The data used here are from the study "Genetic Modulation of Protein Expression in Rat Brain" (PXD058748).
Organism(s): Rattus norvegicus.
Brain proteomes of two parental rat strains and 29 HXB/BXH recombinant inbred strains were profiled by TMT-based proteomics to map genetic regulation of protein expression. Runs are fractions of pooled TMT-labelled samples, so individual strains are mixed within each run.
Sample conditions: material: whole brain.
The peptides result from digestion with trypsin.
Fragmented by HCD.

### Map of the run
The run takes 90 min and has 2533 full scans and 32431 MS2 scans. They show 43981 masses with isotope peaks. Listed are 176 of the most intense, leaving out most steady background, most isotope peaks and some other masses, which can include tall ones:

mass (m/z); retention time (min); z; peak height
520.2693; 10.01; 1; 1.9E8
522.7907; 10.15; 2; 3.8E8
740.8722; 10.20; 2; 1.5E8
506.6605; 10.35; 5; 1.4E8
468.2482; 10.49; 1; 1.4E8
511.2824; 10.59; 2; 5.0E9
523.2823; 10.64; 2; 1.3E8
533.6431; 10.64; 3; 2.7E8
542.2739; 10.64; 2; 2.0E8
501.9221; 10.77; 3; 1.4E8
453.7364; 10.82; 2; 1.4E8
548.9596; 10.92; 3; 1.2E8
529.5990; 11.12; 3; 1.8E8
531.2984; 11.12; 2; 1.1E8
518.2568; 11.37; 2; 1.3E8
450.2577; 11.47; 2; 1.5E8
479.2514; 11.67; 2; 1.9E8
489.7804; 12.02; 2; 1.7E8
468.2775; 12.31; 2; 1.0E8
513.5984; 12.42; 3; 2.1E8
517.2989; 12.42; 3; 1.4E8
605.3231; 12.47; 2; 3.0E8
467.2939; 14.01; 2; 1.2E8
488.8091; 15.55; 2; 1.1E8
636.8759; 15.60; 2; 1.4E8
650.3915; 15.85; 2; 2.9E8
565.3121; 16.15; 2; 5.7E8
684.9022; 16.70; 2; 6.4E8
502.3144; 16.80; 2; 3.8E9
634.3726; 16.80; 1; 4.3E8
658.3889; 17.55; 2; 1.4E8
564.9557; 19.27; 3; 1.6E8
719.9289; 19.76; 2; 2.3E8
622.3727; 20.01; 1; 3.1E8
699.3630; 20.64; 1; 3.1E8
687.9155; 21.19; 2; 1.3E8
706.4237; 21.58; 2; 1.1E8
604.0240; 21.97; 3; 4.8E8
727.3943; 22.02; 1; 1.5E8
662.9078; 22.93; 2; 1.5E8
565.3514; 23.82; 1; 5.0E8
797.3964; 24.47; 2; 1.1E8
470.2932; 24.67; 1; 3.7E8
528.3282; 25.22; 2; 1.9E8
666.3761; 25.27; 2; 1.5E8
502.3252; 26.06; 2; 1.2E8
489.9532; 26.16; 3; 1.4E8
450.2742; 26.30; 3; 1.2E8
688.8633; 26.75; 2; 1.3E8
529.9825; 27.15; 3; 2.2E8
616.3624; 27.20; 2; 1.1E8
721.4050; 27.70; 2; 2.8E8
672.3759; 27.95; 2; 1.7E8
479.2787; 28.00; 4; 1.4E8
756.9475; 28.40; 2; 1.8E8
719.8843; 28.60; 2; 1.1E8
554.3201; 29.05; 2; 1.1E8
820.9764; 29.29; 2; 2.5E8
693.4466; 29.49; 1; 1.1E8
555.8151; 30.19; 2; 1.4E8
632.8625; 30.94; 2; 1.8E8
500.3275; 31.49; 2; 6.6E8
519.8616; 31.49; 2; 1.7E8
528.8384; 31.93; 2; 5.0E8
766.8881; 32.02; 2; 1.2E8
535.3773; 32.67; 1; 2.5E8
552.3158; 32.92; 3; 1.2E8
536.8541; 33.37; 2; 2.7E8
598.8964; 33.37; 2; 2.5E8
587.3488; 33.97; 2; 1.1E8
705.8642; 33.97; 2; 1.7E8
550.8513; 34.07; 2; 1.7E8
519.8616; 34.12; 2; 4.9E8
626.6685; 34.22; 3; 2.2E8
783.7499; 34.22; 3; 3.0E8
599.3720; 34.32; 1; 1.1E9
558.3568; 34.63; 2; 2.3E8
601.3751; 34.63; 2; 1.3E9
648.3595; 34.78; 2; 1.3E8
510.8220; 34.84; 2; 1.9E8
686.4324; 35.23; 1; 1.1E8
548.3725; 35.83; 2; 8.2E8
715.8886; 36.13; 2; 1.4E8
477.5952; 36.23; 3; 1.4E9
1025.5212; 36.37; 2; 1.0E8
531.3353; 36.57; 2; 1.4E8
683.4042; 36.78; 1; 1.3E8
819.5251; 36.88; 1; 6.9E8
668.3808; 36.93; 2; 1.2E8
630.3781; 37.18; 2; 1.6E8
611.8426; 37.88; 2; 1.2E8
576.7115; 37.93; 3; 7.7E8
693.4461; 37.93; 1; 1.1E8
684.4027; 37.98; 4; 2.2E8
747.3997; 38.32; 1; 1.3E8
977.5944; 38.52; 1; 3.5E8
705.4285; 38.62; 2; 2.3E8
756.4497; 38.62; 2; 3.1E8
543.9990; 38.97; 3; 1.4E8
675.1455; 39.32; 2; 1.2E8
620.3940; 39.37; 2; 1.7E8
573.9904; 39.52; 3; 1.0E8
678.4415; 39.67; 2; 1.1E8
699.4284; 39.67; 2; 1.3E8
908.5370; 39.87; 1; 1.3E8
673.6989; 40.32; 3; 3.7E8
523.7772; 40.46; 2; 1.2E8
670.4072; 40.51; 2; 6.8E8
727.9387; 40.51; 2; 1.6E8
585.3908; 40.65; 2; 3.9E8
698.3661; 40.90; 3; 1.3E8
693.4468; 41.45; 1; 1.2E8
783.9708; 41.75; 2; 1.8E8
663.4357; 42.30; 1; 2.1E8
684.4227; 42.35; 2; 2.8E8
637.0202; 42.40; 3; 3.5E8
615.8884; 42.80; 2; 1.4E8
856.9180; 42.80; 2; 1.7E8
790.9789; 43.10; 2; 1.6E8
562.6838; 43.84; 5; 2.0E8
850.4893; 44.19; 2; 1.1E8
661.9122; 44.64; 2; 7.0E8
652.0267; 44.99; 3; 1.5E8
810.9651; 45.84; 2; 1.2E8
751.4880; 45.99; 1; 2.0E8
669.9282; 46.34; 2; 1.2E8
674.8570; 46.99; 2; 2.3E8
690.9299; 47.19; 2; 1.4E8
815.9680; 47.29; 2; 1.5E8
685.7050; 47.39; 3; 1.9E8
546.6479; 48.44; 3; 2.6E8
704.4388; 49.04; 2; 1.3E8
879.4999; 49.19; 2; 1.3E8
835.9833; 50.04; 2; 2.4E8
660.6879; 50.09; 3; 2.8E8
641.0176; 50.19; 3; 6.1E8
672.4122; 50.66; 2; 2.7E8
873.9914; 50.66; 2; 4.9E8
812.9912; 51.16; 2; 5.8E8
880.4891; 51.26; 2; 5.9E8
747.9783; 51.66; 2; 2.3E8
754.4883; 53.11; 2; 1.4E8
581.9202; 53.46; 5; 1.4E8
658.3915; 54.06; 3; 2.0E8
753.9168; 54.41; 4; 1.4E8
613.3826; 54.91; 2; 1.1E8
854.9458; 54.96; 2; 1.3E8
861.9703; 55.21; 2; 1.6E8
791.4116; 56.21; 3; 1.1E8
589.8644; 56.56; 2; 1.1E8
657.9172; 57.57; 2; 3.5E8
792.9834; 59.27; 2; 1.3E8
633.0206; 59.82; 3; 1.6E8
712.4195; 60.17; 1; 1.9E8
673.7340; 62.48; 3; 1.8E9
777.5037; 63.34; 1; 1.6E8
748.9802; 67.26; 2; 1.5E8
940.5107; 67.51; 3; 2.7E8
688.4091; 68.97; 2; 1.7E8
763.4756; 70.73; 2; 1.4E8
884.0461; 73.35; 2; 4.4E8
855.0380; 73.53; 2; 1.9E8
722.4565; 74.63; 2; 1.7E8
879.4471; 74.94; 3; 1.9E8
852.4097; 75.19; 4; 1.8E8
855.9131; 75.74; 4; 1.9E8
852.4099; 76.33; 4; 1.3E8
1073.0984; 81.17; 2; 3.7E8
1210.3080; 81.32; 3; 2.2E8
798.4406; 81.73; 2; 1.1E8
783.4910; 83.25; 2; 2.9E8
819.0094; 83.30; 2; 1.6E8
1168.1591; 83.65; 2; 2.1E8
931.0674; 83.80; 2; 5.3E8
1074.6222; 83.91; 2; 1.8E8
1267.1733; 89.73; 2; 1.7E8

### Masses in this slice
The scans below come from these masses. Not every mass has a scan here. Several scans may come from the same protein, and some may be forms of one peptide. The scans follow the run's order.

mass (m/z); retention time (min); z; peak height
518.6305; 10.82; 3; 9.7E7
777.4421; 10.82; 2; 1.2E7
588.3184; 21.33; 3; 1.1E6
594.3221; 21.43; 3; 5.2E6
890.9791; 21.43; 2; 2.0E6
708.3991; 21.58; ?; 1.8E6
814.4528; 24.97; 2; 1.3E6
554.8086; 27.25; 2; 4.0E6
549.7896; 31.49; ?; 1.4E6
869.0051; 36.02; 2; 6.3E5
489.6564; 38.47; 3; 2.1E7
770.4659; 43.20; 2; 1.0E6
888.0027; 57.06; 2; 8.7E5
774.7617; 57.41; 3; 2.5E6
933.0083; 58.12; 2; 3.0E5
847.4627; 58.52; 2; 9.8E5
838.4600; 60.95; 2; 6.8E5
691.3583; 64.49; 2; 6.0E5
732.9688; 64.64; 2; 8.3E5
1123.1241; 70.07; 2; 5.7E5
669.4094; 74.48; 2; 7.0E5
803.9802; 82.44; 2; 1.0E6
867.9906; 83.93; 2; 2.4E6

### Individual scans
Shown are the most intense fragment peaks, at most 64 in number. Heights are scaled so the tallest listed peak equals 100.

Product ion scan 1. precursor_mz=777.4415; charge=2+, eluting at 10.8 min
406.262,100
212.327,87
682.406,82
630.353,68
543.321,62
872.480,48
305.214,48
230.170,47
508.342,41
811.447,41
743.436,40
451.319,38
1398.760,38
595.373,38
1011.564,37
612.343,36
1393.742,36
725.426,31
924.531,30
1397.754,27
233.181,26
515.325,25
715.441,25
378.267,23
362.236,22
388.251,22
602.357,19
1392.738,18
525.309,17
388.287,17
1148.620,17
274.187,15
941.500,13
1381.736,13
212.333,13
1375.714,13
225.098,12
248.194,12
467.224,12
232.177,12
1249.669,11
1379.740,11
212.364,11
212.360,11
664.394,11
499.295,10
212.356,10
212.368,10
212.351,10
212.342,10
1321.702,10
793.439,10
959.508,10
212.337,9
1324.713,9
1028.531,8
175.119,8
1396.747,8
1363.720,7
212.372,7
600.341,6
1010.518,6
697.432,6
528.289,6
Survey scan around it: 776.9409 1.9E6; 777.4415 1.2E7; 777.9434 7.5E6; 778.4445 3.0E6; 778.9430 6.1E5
Interpretation: [TMTpro]-THSIESSGK[TMTpro]
Confidence in the match: secure, 99%
Annotation:
225.098  int(HS)
305.214  tag ion
378.267  a1
406.262  b1
451.319  y1
467.224  int(HSIE)
508.342  y2
515.325  a2
525.309  b2-H2O
543.321  b2
595.373  y3
602.357  a3
612.343  b3-H2O
630.353  b3
664.394  y4-H2O
682.406  y4
715.441  a4
725.426  b4-H2O
743.436  b4
793.439  y5-H2O
811.447  y5
872.480  b5
924.531  y6
941.500  b6-H2O
959.508  b6
1011.564  y7
1028.531  b7-H2O
1148.620  y8

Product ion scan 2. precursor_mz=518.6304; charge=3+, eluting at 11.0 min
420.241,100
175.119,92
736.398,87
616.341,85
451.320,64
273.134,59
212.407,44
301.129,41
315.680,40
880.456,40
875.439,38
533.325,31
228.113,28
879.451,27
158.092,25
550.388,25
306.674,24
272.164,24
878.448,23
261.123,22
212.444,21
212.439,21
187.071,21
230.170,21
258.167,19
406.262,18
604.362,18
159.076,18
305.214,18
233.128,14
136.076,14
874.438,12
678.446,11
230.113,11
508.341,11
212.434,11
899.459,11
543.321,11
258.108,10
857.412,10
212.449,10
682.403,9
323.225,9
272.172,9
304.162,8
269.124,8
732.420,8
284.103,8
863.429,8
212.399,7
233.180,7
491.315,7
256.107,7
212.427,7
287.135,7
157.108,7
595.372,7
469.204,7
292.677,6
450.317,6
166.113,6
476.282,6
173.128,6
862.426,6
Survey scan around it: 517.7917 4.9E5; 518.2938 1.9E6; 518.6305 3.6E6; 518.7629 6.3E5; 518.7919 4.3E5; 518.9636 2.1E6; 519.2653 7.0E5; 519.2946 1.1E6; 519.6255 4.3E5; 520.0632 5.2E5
Same neutral mass as scan 1, in a different charge state and at about the same time. The peaks in common include that scan's b1, b2, y1, y2, y3 and y4.
Interpretation: [TMTpro]-THSIESSGK[TMTpro]
Confidence in the match: secure, 99%
Annotation:
272.164  b2++
305.214  tag ion
306.674  b3-H2O++
315.680  b3++
406.262  b1
451.320  y1
491.315  y2-NH3
508.341  y2
543.321  b2
595.372  y3
682.403  y4

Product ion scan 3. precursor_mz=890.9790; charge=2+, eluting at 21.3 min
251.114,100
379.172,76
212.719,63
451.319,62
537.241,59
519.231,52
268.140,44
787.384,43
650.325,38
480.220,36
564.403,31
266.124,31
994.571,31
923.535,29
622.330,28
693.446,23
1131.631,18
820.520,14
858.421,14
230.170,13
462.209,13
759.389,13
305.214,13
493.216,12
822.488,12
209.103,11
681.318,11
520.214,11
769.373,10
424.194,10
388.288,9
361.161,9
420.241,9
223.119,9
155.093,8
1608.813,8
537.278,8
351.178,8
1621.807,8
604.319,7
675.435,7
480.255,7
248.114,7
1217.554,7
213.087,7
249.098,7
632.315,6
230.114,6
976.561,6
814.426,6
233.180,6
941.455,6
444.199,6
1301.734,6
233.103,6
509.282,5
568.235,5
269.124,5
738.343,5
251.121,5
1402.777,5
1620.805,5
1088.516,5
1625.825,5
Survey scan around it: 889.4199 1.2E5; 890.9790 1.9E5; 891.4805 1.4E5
Interpretation: [Acetyl]-AHQTGIHATEELK[TMTpro]
Confidence in the match: secure, 99%
Annotation:
209.103  int(HA)
223.119  a2
230.114  int(QT)
233.103  b2-H2O
251.114  b2
266.124  int(HQ)
305.214  tag ion
351.178  a3
361.161  b3-H2O
379.172  b3
424.194  int(HQTG)
451.319  y1
462.209  b4-H2O
480.220  b4
519.231  b5-H2O
520.214  b5-NH3
537.241  b5
564.403  y2
622.330  a6
632.315  b6-H2O
650.325  b6
675.435  y3-H2O
693.446  y3
759.389  a7
769.373  b7-H2O
787.384  b7
822.488  y4
858.421  b8
923.535  y5
941.455  b9-H2O
976.561  y6-H2O
994.571  y6
1088.516  b10
1131.631  y7
1217.554  b11
1301.734  y9
1402.777  y10

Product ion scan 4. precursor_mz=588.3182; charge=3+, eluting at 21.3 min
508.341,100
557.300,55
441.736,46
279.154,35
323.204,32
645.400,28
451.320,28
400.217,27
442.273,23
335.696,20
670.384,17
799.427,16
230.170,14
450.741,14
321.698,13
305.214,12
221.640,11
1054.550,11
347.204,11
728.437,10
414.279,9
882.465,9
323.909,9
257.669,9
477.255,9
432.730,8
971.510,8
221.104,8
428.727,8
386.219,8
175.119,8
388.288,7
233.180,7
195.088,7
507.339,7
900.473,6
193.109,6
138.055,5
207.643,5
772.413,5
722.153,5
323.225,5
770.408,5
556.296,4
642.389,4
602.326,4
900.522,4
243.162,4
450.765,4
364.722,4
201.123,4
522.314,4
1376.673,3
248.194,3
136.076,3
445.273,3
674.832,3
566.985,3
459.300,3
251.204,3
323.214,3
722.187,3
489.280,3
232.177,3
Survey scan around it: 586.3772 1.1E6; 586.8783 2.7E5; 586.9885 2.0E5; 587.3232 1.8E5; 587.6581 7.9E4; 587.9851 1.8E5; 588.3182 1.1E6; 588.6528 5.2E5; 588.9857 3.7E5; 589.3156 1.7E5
Interpretation: [TMTpro]-HDLETAM[Oxidation]HGK[TMTpro]
Confidence in the match: secure, 99%
Annotation:
195.088  int(HG)
221.640  b1++
279.154  b2++
305.214  tag ion
323.204  y3++
335.696  b3++
400.217  b4++
414.279  a1
441.736  b5-H2O++
442.273  b1
450.741  b5++
451.320  y1
477.255  b6-H2O++
508.341  y2
557.300  b2
566.985  precursor-CH4SO+++
642.389  a3
645.400  y3
670.384  b3
728.437  y4-CH4SO
799.427  b4
882.465  b5-H2O
900.473  b5
900.522  y6-CH4SO
971.510  b6
1054.550  b7-CH4SO

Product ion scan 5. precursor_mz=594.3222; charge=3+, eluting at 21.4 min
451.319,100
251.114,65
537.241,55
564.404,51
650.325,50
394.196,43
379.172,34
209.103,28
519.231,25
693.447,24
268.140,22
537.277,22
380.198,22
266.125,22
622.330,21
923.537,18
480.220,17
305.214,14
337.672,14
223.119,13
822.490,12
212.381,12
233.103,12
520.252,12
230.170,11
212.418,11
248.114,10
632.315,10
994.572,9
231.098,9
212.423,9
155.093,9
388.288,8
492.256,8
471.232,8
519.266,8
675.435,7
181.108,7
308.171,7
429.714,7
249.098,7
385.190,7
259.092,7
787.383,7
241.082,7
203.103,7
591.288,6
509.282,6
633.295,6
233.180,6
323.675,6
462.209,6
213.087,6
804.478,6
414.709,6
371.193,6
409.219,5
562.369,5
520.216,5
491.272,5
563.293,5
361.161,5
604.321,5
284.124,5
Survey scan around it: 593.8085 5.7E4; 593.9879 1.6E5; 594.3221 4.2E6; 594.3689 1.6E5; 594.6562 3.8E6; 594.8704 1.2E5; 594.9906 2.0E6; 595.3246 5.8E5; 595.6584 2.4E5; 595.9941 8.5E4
The same neutral mass as scan 3, at another charge and at about the same time. Shared peaks include scan 3's b6, b7, y1, y2, y3, y4, y5 and y6.
Interpretation: [Acetyl]-AHQTGIHATEELK[TMTpro]
Confidence in the match: secure, 99%
Annotation:
181.108  int(HA-CO)
203.103  int(TE-CO)
209.103  int(HA)
213.087  int(TE-H2O)
223.119  a2
231.098  int(TE)
233.103  b2-H2O
241.082  int(EE-H2O)
251.114  b2
259.092  int(EE)
266.125  int(HQ)
305.214  tag ion
308.171  int(GIH)
361.161  b3-H2O
379.172  b3
385.190  b7-H2O++
394.196  b7++
409.219  int(TGIH)
429.714  b8++
451.319  y1
462.209  b4-H2O
471.232  b9-H2O++
480.220  b4
519.231  b5-H2O
520.216  b5-NH3
537.241  b5
564.404  y2
622.330  a6
632.315  b6-H2O
633.295  b6-NH3
650.325  b6
675.435  y3-H2O
693.447  y3
787.383  b7
804.478  y4-H2O
822.490  y4
923.537  y5
994.572  y6

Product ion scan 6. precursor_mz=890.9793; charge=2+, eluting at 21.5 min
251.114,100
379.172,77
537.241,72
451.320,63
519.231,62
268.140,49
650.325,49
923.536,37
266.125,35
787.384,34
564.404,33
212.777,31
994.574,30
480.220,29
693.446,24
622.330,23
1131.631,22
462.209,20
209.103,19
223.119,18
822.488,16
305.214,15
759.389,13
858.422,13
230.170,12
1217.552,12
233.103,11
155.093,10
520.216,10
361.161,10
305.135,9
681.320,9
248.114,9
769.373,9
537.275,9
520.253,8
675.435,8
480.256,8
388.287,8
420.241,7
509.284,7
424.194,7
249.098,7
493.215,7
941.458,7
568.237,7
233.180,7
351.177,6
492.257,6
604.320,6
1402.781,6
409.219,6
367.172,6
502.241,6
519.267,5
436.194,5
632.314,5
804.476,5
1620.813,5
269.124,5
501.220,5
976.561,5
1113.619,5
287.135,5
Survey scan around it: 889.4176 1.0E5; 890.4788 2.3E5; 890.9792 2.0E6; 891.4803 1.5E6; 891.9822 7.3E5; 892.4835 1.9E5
Same precursor as scan 3 and at about the same time. Recurring here: that scan's y1, y2, y3, y4, y5, y6, y7 and y10.
Interpretation: [Acetyl]-AHQTGIHATEELK[TMTpro]
Confidence in the match: secure, 99%
Annotation:
209.103  int(HA)
223.119  a2
233.103  b2-H2O
251.114  b2
266.125  int(HQ)
269.124  int(QTG-H2O)
287.135  int(QTG)
305.214  tag ion
351.177  a3
361.161  b3-H2O
367.172  int(HQT)
379.172  b3
409.219  int(TGIH)
424.194  int(HQTG)
451.320  y1
462.209  b4-H2O
480.220  b4
519.231  b5-H2O
520.216  b5-NH3
537.241  b5
564.404  y2
622.330  a6
632.314  b6-H2O
650.325  b6
675.435  y3-H2O
693.446  y3
759.389  a7
769.373  b7-H2O
787.384  b7
804.476  y4-H2O
822.488  y4
858.422  b8
923.536  y5
941.458  b9-H2O
976.561  y6-H2O
994.574  y6
1113.619  y7-H2O
1131.631  y7
1217.552  b11
1402.781  y10

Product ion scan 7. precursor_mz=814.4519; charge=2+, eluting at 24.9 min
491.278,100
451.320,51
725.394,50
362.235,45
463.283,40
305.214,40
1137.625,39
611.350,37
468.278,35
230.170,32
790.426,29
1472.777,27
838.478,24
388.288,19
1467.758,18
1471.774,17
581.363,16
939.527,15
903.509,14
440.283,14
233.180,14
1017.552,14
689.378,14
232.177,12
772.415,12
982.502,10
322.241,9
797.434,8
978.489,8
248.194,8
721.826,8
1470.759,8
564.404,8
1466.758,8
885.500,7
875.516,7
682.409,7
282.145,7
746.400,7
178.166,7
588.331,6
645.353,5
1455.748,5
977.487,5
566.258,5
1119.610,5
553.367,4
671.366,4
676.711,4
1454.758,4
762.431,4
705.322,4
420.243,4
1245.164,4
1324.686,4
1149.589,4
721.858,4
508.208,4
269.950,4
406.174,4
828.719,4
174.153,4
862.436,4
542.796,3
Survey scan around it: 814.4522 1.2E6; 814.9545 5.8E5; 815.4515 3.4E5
Interpretation: [TMTpro]-GEPTTLNC[Carbamidomethyl]K[TMTpro]
Confidence in the match: secure, 99%
Annotation:
305.214  tag ion
362.235  b1
451.320  y1
463.283  a2
491.278  b2
588.331  b3
611.350  y2
671.366  b4-H2O
689.378  b4
725.394  y3
762.431  a5
772.415  b5-H2O
790.426  b5
838.478  y4
875.516  a6
885.500  b6-H2O
903.509  b6
939.527  y5
1017.552  b7
1119.610  y7-H2O
1137.625  y7

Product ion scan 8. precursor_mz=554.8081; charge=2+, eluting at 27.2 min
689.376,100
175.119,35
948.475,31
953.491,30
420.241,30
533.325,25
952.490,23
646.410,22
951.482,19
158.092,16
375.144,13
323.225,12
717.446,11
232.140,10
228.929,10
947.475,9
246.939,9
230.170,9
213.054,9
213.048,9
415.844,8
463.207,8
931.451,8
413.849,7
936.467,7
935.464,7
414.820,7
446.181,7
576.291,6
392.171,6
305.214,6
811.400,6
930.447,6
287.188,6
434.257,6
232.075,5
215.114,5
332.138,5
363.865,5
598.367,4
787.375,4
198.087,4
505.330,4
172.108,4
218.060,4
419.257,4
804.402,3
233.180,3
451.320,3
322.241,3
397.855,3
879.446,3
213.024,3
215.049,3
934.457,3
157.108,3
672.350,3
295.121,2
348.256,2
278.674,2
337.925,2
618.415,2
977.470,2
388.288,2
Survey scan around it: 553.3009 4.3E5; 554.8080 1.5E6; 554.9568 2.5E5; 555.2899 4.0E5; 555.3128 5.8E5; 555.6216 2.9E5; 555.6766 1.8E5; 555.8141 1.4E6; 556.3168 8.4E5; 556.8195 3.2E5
Interpretation: [TMTpro]-DILAC[Carbamidomethyl]GR
Confidence in the match: secure, 99%
Annotation:
157.108  y1-H2O
158.092  y1-NH3
175.119  y1
215.114  y2-NH3
218.060  int(C[Carbamidomethyl]G)
232.075  int(AC[Carbamidomethyl])
232.140  y2
305.214  tag ion
375.144  y3-NH3
392.171  y3
420.241  b1
446.181  y4-NH3
463.207  y4
505.330  a2
533.325  b2
576.291  y5
618.415  a3
646.410  b3
672.350  y6-NH3
689.376  y6
717.446  b4

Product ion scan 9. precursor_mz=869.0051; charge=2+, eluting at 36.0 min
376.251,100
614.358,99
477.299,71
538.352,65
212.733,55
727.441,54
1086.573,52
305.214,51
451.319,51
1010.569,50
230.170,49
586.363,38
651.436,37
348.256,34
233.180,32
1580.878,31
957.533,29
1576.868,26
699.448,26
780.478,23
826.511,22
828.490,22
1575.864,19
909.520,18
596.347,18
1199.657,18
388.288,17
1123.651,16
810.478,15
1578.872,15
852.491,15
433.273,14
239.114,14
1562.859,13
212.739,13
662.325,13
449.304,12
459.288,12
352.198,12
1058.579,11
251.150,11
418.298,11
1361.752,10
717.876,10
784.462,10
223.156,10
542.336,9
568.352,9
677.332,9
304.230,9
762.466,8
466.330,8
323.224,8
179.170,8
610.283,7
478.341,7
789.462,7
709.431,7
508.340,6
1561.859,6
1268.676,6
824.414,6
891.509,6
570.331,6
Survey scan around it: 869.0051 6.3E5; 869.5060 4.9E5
Interpretation: [TMTpro]-ATHLTEELSK[TMTpro]
Confidence in the match: secure, 99%
Annotation:
223.156  int(HL-CO)
239.114  int(TH)
251.150  int(HL)
305.214  tag ion
348.256  a1
352.198  int(THL)
376.251  b1
449.304  a2
451.319  y1
459.288  b2-H2O
477.299  b2
538.352  y2
586.363  a3
596.347  b3-H2O
614.358  b3
651.436  y3
699.448  a4
709.431  b4-H2O
727.441  b4
762.466  y4-H2O
780.478  y4
810.478  b5-H2O
828.490  b5
891.509  y5-H2O
909.520  y5
957.533  b6
1010.569  y6
1058.579  a7
1086.573  b7
1123.651  y7
1199.657  b8
1268.676  b9-H2O
1361.752  y9

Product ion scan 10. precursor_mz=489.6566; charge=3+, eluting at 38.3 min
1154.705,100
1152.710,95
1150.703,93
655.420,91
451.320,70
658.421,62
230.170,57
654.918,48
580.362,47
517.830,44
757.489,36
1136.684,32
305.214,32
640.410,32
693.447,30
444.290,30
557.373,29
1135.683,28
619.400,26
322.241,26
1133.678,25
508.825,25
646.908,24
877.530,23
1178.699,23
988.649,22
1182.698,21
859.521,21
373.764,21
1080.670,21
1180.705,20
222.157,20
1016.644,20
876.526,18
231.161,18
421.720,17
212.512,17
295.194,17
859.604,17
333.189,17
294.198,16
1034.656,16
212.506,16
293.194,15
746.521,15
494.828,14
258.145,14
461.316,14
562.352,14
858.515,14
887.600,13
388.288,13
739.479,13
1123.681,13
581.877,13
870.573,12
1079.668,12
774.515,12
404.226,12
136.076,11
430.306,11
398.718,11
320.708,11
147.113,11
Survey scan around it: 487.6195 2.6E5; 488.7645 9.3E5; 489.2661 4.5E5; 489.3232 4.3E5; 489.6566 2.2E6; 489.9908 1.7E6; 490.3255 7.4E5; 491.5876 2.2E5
Interpretation: [TMTpro]-RLTVLEK[TMTpro]
Confidence in the match: probable, 95%
Annotation:
231.161  b1++
305.214  tag ion
451.320  y1
461.316  b1
508.825  b6++
557.373  b2-NH3
562.352  y2-H2O
580.362  y2
658.421  b3-NH3
693.447  y3
746.521  a4
757.489  b4-NH3
774.515  b4
859.604  a5
870.573  b5-NH3
887.600  b5
988.649  a6
1016.644  b6

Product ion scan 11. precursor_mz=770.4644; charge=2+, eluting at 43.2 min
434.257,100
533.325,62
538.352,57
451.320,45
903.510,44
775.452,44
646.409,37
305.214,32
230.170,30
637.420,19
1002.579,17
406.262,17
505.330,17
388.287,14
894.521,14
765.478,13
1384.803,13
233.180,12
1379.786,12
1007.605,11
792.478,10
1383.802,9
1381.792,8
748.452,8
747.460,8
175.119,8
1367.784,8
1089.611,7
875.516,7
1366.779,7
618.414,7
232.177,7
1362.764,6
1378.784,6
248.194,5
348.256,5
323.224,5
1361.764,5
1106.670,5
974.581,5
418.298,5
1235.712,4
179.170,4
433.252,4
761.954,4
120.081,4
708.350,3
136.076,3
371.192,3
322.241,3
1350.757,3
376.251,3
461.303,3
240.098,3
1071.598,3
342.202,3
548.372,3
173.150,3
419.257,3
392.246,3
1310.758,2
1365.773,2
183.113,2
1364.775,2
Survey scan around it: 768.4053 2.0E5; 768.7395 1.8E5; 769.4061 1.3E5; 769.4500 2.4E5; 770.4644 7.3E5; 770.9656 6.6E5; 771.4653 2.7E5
Interpretation: [TMTpro]-EVLEQVSK[TMTpro]
Confidence in the match: secure, 99%
Annotation:
305.214  tag ion
342.202  int(VLE)
371.192  int(LEQ)
406.262  a1
434.257  b1
451.320  y1
505.330  a2
533.325  b2
538.352  y2
618.414  a3
637.420  y3
646.409  b3
747.460  a4
748.452  y4-NH3
761.954  precursor-NH3++
765.478  y4
775.452  b4
875.516  a5
894.521  y5
903.510  b5
974.581  a6
1002.579  b6
1007.605  y6
1071.598  b7-H2O
1089.611  b7
1106.670  y7

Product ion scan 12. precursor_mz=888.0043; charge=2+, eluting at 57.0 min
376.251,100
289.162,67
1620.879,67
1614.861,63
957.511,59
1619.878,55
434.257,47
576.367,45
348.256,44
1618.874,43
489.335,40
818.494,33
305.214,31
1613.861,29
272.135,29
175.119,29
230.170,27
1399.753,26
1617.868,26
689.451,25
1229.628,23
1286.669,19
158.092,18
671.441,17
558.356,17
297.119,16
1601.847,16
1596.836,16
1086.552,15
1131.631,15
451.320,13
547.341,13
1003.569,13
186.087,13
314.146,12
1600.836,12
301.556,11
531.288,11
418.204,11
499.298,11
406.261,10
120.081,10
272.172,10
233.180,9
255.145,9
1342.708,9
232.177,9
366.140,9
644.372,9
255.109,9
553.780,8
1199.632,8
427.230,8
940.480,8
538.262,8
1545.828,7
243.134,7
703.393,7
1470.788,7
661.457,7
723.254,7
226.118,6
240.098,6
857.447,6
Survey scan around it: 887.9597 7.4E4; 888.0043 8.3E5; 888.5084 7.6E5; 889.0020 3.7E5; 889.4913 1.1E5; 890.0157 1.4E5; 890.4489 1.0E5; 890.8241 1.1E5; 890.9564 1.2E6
Interpretation: [TMTpro]-ALSLEGQQLIENR
Confidence in the match: secure, 99%
Annotation:
158.092  y1-NH3
175.119  y1
186.087  int(GQ)
243.134  int(LE)
272.135  y2-NH3
289.162  y2
305.214  tag ion
314.146  int(GQQ)
348.256  a1
376.251  b1
418.204  y3
427.230  int(GQQL)
489.335  b2
531.288  y4
558.356  b3-H2O
576.367  b3
644.372  y5
661.457  a4
671.441  b4-H2O
689.451  b4
818.494  b5
940.480  y8-NH3
957.511  y8
1003.569  b7
1086.552  y9
1131.631  b8
1199.632  y10
1286.669  y11
1399.753  y12
Likely also present: [TMTpro]-ELPQFATGENLPR [z=2] - y2 272.172, y4 499.298, b2 547.341, y8 857.447, y11 1229.628, y12 1342.708, b12 1601.847

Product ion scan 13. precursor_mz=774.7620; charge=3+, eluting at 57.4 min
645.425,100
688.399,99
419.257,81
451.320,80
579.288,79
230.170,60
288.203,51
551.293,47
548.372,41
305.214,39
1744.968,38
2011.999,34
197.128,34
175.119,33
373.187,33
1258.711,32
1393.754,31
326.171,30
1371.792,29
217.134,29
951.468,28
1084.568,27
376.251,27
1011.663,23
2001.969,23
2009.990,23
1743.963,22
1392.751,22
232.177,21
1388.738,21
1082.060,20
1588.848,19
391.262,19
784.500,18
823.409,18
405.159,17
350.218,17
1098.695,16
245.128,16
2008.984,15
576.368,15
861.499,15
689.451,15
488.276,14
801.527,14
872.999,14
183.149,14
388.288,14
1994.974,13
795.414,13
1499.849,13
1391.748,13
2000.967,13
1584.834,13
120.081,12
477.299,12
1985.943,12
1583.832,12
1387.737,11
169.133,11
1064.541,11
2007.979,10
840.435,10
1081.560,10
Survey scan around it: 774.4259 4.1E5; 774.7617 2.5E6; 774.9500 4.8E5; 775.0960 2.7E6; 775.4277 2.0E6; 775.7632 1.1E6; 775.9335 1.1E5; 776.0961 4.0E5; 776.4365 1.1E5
Interpretation: [TMTpro]-NC[Carbamidomethyl]PFQLC[Carbamidomethyl]SPIRPPK[TMTpro]
Confidence in the match: secure, 99%
Annotation:
120.081  Imm-F
305.214  tag ion
373.187  int(PFQ)
391.262  a1
405.159  int(C[Carbamidomethyl]PF)
419.257  b1
451.320  y1
548.372  y2
551.293  a2
579.288  b2
645.425  y3
784.500  y4-NH3
795.414  a4
801.527  y4
823.409  b4
951.468  b5
1011.663  y6
1098.695  y7

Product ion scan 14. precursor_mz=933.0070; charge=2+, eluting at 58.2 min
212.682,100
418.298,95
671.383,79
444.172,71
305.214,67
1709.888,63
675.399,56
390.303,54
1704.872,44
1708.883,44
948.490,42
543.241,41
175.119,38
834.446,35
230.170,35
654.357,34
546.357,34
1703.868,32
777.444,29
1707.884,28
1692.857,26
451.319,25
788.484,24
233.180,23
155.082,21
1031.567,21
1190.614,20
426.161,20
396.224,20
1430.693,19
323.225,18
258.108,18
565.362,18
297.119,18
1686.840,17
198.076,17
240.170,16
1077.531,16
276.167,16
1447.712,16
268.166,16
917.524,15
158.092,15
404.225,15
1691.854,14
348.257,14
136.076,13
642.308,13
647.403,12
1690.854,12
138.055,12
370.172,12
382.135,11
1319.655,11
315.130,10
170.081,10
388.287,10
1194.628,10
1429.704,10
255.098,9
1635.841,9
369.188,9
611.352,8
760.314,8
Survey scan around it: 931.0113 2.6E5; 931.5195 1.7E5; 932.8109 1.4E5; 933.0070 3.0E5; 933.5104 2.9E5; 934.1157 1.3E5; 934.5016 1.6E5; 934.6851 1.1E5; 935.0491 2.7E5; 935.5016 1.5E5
Interpretation: [TMTpro]-LQELENYPGIQTR
Confidence in the match: secure, 99%
Annotation:
136.076  Imm-Y
155.082  int(PG)
158.092  y1-NH3
175.119  y1
258.108  int(QE)
268.166  int(PGI)
276.167  y2
305.214  tag ion
390.303  a1
396.224  int(PGIQ)
404.225  y3
418.298  b1
546.357  b2
647.403  a3
654.357  y6-NH3
671.383  y6
675.399  b3
788.484  b4
834.446  y7
917.524  b5
948.490  y8
1031.567  b6
1077.531  y9
1190.614  y10
1194.628  b7
1319.655  y11
1429.704  y12-H2O
1430.693  y12-NH3
1447.712  y12

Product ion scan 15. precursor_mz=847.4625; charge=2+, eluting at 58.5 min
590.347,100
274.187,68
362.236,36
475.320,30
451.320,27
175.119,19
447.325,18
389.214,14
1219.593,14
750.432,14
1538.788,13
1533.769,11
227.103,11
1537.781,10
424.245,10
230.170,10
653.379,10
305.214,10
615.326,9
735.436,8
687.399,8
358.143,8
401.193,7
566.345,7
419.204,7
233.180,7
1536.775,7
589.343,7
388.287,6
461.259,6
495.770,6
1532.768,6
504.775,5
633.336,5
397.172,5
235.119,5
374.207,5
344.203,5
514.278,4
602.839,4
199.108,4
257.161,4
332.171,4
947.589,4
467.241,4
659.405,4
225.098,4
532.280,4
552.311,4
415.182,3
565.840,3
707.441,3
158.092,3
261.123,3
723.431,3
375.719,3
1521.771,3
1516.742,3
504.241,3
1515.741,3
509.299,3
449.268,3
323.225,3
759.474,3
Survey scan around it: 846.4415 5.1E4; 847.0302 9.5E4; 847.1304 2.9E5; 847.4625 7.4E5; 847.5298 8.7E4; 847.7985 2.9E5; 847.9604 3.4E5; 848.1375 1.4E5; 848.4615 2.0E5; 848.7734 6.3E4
Interpretation: [TMTpro]-GLPYLVNEDDVR
Confidence in the match: probable, 90%
Annotation:
158.092  y1-NH3
175.119  y1
257.161  y2-NH3
274.187  y2
305.214  tag ion
362.236  b1
374.207  int(LPY)
389.214  y3
447.325  a2
475.320  b2
504.241  y4
707.441  a4
735.436  b4
947.589  b6
1219.593  y10

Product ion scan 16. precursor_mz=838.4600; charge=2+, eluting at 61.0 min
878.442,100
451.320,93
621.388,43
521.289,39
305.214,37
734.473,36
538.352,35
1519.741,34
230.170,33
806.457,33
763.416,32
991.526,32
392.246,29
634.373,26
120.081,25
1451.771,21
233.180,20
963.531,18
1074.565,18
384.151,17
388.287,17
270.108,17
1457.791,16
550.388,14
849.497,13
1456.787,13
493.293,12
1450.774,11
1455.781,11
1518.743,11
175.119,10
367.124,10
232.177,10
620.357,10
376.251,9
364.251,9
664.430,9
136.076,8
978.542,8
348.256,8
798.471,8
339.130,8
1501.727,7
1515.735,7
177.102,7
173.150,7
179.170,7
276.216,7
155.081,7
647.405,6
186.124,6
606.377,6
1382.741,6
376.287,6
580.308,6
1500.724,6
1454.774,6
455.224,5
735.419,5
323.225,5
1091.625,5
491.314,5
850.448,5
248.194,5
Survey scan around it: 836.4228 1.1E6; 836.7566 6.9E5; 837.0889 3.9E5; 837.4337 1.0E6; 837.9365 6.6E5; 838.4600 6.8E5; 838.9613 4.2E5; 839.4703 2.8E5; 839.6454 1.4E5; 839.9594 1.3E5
Interpretation: [TMTpro]-SELEDIM[Oxidation]SK[TMTpro]
Confidence in the match: secure, 99%
Annotation:
305.214  tag ion
364.251  a1
392.246  b1
451.320  y1
493.293  a2
521.289  b2
538.352  y2
606.377  a3
621.388  y3-CH4SO
634.373  b3
734.473  y4-CH4SO
735.419  a4
763.416  b4
798.471  y4
806.457  precursor-CH4SO++
849.497  y5-CH4SO
850.448  a5
878.442  b5
963.531  a6
978.542  y6-CH4SO
991.526  b6
1074.565  b7-CH4SO
1091.625  y7-CH4SO

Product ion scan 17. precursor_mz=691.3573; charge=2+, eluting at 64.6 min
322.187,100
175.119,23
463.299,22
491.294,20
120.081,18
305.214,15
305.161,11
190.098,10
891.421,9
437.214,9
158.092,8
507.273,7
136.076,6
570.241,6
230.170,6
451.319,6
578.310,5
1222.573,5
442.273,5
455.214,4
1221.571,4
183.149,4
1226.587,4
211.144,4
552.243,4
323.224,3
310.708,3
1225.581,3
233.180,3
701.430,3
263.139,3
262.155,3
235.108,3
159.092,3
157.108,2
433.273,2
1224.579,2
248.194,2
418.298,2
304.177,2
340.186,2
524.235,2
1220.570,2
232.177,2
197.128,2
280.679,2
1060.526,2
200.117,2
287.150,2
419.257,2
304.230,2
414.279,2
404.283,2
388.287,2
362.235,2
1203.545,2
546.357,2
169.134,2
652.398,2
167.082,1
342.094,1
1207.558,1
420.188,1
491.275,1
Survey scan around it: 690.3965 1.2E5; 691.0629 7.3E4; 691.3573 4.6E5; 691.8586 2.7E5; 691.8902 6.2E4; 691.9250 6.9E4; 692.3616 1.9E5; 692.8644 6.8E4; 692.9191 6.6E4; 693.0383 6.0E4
Interpretation: [TMTpro]-WPLEDDFR
Confidence in the match: secure, 99%
Annotation:
120.081  Imm-F
157.108  y1-H2O
158.092  y1-NH3
159.092  Imm-W
175.119  y1
183.149  int(PL-CO)
211.144  int(PL)
304.177  y2-H2O
305.161  y2-NH3
305.214  tag ion
322.187  y2
340.186  int(PLE)
420.188  y3-NH3
437.214  y3
455.214  int(PLED)
463.299  a1
491.294  b1
552.243  y4
570.241  int(PLEDD)
701.430  b3
891.421  y7
1060.526  b6

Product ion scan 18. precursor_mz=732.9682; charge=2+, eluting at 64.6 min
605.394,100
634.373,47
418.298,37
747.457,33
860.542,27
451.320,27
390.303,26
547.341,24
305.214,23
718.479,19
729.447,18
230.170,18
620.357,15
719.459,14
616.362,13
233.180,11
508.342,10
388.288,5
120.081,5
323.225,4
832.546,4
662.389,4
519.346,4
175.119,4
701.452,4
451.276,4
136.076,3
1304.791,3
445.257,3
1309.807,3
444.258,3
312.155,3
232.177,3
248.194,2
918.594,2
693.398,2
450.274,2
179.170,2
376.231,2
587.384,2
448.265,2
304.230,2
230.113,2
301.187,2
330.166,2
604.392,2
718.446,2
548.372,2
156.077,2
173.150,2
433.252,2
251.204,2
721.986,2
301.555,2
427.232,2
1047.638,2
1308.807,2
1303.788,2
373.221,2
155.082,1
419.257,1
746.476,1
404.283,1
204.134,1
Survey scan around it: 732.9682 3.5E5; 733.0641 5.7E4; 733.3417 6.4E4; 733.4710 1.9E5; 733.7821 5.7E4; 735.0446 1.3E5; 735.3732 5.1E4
Interpretation: [TMTpro]-IESILPGK[TMTpro]
Confidence in the match: secure, 99%
Annotation:
155.082  int(PG)
305.214  tag ion
312.155  int(ESI-H2O)
330.166  int(ESI)
390.303  a1
418.298  b1
451.320  y1
508.342  y2
519.346  a2
547.341  b2
587.384  y3-H2O
605.394  y3
616.362  b3-H2O
634.373  b3
701.452  y4-NH3
718.479  y4
719.459  a4
729.447  b4-H2O
747.457  b4
832.546  a5
860.542  b5
918.594  y6
1047.638  y7

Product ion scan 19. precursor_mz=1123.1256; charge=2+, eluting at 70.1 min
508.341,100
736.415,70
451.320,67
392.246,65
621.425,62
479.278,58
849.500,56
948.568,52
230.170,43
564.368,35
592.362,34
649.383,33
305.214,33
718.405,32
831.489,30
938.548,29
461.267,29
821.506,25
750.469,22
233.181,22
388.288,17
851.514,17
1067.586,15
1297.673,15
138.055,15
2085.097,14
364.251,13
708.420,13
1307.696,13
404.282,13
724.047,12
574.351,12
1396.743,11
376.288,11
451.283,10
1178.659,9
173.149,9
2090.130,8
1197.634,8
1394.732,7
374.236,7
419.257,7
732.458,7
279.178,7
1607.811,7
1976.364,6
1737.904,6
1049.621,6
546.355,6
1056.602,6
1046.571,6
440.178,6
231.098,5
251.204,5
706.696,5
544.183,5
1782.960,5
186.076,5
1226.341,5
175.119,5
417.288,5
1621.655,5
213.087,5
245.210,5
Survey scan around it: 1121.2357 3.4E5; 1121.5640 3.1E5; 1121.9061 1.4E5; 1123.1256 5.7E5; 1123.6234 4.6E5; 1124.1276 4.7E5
Interpretation: [TMTpro]-SSIGSLVTEESTELGK[TMTpro]
Confidence in the match: secure, 99%
Annotation:
213.087  int(TE-H2O)
231.098  int(TE)
305.214  tag ion
364.251  a1
392.246  b1
451.283  a2
451.320  y1
461.267  b2-H2O
479.278  b2
508.341  y2
564.368  a3
574.351  b3-H2O
592.362  b3
621.425  y3
649.383  b4
708.420  a5
718.405  b5-H2O
732.458  y4-H2O
736.415  b5
750.469  y4
821.506  a6
831.489  b6-H2O
849.500  b6
851.514  y5
938.548  y6
948.568  b7
1049.621  b8
1067.586  y7
1178.659  b9
1297.673  y9
1307.696  b10
1394.732  b11
1396.743  y10
1737.904  b14

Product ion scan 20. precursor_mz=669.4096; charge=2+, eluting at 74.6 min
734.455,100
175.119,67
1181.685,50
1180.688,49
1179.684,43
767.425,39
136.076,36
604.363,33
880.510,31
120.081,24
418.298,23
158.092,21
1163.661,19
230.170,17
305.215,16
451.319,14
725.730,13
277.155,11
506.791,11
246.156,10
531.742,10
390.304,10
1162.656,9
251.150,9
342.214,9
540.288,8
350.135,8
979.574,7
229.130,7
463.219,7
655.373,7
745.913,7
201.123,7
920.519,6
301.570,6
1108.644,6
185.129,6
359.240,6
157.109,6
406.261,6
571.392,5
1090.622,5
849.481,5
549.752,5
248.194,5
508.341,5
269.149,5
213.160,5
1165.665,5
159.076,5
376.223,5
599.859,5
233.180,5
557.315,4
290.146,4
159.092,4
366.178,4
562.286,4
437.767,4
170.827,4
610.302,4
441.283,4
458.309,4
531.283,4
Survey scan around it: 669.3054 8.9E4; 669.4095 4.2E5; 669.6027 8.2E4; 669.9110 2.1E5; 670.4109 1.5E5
Interpretation: [TMTpro]-LADYLVLAR
Confidence in the match: secure, 99%
Annotation:
136.076  Imm-Y
157.109  y1-H2O
158.092  y1-NH3
175.119  y1
185.129  int(LA)
213.160  int(LV)
229.130  y2-NH3
246.156  y2
277.155  int(YL)
305.215  tag ion
342.214  y3-NH3
350.135  int(ADY)
359.240  y3
376.223  int(YLV)
390.304  a1
418.298  b1
441.283  y4-NH3
458.309  y4
463.219  int(ADYL)
571.392  y5
604.363  b3
734.455  y6
767.425  b4
849.481  y7
880.510  b5
920.519  y8
979.574  b6

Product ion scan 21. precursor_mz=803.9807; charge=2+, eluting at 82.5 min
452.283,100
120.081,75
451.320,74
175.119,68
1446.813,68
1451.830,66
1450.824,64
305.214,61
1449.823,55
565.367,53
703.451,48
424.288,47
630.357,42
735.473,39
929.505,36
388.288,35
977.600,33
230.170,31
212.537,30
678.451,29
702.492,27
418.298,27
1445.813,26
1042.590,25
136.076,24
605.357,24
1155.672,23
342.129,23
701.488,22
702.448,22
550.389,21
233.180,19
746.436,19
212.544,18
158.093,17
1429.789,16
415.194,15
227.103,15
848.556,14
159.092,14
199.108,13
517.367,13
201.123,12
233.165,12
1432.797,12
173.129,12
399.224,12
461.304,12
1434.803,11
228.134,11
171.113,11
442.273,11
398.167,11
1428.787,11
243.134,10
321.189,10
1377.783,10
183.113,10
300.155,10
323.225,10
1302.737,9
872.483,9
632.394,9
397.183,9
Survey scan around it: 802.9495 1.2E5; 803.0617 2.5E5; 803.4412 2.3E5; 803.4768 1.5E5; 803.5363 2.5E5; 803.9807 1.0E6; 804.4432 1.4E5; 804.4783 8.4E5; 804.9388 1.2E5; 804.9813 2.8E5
Interpretation: [TMTpro]-FLIGLEVVQER
Confidence in the match: secure, 99%
Annotation:
120.081  Imm-F
158.093  y1-NH3
175.119  y1
300.155  int(GLE)
305.214  tag ion
399.224  int(GLEV)
415.194  y3-NH3
424.288  a1
452.283  b1
565.367  b2
630.357  y5
678.451  b3
735.473  b4
848.556  b5
872.483  y7
929.505  y8
977.600  b6
1042.590  y9
1155.672  y10

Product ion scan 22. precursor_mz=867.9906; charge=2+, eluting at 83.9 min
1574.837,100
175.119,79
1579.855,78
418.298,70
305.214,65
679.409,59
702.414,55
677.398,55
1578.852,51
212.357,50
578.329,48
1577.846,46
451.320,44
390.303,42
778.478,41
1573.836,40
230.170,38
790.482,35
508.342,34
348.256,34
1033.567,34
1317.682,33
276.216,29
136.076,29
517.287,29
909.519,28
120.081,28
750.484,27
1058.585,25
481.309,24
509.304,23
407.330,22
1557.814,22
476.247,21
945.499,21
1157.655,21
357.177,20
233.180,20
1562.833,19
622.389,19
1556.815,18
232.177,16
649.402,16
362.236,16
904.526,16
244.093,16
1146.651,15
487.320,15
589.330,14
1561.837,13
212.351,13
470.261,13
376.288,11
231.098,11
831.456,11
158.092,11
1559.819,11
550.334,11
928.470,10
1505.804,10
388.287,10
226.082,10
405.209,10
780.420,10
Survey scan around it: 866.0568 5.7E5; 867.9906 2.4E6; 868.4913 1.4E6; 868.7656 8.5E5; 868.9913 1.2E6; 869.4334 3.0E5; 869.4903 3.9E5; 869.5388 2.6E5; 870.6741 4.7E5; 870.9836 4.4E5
Interpretation: [TMTpro]-LC[Carbamidomethyl]VLNEILATER
Confidence in the match: secure, 99%
Annotation:
158.092  y1-NH3
175.119  y1
305.214  tag ion
357.177  int(LNE)
390.303  a1
405.209  y3
418.298  b1
470.261  int(LNEI)
476.247  y4
550.334  a2
578.329  b2
589.330  y5
649.402  a3
677.398  b3
702.414  y6
790.482  b4
831.456  y7
904.526  b5
928.470  y8-NH3
945.499  y8
1033.567  b6
1058.585  y9
1146.651  b7
1157.655  y10
1317.682  y11

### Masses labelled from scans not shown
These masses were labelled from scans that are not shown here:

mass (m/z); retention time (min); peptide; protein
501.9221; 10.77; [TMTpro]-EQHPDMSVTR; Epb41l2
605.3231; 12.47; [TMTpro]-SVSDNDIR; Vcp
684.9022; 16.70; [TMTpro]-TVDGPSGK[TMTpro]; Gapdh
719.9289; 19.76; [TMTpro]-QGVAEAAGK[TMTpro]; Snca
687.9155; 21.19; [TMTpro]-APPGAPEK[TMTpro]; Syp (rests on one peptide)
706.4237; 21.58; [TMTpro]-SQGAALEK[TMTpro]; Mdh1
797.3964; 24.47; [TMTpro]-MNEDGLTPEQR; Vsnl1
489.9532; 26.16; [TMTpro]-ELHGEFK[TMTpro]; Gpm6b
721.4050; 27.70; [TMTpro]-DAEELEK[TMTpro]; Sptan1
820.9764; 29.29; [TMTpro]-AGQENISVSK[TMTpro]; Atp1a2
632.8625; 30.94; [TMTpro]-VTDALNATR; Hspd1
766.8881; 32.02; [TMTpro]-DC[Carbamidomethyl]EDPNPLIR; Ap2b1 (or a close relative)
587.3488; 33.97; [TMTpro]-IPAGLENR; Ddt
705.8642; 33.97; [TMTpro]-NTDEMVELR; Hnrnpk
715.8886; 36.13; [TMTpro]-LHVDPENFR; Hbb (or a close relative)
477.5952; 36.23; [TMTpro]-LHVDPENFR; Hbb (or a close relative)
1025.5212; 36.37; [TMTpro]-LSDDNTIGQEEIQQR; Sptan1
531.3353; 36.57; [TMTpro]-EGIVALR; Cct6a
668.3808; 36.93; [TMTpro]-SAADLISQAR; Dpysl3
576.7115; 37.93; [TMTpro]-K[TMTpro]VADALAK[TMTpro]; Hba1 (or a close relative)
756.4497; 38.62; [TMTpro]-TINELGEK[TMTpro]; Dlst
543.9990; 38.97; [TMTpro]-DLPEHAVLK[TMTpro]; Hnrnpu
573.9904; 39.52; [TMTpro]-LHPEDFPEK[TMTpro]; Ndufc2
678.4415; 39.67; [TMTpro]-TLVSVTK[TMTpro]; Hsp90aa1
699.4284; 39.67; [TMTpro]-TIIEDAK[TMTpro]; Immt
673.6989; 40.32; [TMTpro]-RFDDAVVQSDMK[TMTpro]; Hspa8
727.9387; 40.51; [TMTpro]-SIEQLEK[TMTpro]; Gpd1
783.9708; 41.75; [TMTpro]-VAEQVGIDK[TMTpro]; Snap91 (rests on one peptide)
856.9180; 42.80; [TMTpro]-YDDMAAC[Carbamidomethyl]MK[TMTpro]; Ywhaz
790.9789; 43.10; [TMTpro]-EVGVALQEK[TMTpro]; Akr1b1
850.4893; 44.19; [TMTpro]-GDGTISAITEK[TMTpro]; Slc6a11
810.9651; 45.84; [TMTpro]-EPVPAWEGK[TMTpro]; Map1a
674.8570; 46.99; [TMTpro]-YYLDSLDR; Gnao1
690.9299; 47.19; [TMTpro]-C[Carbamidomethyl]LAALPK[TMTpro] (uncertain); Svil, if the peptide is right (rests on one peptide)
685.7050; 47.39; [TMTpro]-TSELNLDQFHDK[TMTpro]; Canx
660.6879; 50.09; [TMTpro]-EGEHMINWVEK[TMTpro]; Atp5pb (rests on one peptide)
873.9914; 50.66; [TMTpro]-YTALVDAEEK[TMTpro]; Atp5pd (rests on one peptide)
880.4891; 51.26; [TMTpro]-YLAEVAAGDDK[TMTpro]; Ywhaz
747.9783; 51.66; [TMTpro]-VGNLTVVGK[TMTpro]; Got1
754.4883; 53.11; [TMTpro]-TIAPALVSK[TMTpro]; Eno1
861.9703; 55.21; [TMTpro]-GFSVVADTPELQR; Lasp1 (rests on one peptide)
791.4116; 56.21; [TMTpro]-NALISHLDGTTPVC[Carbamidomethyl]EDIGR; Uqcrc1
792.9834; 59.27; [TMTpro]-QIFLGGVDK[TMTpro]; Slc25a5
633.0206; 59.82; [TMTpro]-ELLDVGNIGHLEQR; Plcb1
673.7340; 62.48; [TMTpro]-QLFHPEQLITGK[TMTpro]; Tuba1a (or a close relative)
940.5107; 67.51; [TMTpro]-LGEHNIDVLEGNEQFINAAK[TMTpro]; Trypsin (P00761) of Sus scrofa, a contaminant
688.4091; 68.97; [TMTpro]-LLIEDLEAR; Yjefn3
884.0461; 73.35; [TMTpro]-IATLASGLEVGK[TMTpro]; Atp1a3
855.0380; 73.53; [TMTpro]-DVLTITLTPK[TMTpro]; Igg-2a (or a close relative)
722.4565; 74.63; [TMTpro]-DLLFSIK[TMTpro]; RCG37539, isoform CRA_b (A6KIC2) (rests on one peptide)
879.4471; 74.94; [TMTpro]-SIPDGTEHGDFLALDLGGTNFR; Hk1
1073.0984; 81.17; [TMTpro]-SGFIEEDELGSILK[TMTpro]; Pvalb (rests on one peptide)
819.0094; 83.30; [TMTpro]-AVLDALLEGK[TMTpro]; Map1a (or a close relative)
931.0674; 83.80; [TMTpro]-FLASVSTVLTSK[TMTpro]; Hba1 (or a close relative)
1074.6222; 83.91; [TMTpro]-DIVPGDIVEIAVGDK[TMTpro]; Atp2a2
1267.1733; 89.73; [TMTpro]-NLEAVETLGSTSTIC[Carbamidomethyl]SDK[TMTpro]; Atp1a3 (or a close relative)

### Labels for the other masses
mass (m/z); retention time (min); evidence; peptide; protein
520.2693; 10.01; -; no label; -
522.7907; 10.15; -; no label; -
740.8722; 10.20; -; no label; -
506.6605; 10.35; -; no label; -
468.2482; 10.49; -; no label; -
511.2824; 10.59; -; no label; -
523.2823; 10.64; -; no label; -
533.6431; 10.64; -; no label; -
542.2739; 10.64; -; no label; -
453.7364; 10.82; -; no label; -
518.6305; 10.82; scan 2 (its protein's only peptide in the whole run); [TMTpro]-THSIESSGK[TMTpro]; Map2k4 (rests on one peptide)
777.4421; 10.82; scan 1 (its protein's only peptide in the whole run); [TMTpro]-THSIESSGK[TMTpro]; Map2k4 (rests on one peptide)
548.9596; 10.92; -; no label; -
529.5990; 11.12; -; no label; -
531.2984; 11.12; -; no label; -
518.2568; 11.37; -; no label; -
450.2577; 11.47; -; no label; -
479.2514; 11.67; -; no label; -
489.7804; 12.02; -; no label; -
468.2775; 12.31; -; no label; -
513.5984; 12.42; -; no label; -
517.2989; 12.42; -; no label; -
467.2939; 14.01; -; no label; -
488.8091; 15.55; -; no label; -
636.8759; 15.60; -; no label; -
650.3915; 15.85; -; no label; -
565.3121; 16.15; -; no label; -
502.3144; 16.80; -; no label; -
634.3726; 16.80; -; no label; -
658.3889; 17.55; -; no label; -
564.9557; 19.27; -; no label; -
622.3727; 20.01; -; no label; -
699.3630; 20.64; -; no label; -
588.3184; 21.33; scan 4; [TMTpro]-HDLETAM[Oxidation]HGK[TMTpro]; Clip2
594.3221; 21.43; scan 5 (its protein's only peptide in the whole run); [Acetyl]-AHQTGIHATEELK[TMTpro]; Twf2 (rests on one peptide)
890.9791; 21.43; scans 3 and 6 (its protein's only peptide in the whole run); [Acetyl]-AHQTGIHATEELK[TMTpro]; Twf2 (rests on one peptide)
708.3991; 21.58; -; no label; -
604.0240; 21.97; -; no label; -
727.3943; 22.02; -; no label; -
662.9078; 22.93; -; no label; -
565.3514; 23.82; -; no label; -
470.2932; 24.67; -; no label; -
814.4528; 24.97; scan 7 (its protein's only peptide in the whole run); [TMTpro]-GEPTTLNC[Carbamidomethyl]K[TMTpro]; Robo2 (rests on one peptide)
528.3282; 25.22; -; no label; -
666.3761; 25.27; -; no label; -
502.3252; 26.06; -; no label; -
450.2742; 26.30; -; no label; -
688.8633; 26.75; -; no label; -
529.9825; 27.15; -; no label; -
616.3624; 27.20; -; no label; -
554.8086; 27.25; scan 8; [TMTpro]-DILAC[Carbamidomethyl]GR; Tjp2
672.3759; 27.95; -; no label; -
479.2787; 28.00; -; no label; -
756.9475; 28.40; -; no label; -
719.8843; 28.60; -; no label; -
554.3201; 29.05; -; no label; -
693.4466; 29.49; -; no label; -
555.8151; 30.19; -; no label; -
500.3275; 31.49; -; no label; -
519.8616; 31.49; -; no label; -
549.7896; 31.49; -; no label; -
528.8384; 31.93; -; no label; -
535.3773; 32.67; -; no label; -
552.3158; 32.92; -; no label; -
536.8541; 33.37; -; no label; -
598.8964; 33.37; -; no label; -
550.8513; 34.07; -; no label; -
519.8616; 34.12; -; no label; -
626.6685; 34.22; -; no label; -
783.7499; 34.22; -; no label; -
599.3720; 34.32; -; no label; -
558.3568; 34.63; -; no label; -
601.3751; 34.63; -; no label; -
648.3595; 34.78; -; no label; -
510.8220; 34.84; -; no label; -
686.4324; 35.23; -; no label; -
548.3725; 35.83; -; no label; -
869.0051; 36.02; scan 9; [TMTpro]-ATHLTEELSK[TMTpro]; Eea1
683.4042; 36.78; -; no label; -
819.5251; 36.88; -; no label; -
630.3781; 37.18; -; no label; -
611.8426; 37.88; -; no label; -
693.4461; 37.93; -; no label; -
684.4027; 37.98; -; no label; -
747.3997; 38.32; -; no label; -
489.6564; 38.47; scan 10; [TMTpro]-RLTVLEK[TMTpro]; Acsbg1
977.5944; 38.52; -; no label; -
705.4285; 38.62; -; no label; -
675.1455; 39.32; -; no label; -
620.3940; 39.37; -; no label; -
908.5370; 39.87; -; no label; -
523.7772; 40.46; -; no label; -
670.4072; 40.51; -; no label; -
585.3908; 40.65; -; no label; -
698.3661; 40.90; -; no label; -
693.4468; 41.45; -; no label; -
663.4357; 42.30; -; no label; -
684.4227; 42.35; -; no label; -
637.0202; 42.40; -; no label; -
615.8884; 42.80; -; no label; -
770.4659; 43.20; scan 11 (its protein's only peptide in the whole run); [TMTpro]-EVLEQVSK[TMTpro]; Acss3 (rests on one peptide)
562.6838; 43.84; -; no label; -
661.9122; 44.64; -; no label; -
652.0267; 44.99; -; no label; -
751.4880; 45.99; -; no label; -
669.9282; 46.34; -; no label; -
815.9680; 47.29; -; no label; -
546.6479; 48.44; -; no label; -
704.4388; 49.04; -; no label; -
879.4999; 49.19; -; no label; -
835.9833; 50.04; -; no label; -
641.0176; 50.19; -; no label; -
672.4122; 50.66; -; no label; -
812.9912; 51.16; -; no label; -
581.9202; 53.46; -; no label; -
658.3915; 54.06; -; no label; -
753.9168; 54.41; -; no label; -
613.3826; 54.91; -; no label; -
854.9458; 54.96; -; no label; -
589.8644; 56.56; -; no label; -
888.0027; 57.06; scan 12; [TMTpro]-ALSLEGQQLIENR; Mcf2l
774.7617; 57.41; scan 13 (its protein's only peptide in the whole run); [TMTpro]-NC[Carbamidomethyl]PFQLC[Carbamidomethyl]SPIRPPK[TMTpro]; Prepl (rests on one peptide)
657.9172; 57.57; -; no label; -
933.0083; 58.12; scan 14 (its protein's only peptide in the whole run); [TMTpro]-LQELENYPGIQTR; Bdh2 (rests on one peptide)
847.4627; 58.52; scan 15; [TMTpro]-GLPYLVNEDDVR; Rbm12b
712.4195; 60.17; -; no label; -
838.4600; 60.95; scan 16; [TMTpro]-SELEDIM[Oxidation]SK[TMTpro]; Prex1
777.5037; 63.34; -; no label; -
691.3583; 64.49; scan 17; [TMTpro]-WPLEDDFR; Rbm12b
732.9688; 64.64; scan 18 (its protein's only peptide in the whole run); [TMTpro]-IESILPGK[TMTpro]; Foxred1 (rests on one peptide)
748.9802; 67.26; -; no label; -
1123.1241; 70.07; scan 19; [TMTpro]-SSIGSLVTEESTELGK[TMTpro]; Sphkap
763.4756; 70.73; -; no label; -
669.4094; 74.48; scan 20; [TMTpro]-LADYLVLAR; Acsbg1
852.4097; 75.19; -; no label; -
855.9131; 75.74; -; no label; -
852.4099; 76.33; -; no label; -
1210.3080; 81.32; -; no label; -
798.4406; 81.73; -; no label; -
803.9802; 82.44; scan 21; [TMTpro]-FLIGLEVVQER; Sphkap
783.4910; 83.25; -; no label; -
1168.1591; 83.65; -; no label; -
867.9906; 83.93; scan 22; [TMTpro]-LC[Carbamidomethyl]VLNEILATER; Prex1

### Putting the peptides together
- Scans 10 and 20: 2 peptides of Long-chain-fatty-acid--CoA ligase ACSBG1 (Acsbg1, Q924N5). These scans cover residues 424-432 and 701-707 of its 721 residues.
- Scans 15 and 17: 2 peptides of RNA binding motif protein 12B (Rbm12b, D3ZM54). These scans cover residues 160-171 and 593-600 of its 843 residues.
- Scans 16 and 22: 2 peptides of Phosphatidylinositol 3,4,5-trisphosphate-dependent Rac exchanger 1 protein (Prex1, A0A8I6GLR6). These scans cover residues 46-57 and 500-508 of its 1646 residues.
- Scans 19 and 21: 2 peptides of A-kinase anchor protein SPHKAP (Sphkap, P0C6C0). These scans cover residues 176-186 and 593-608 of its 1683 residues.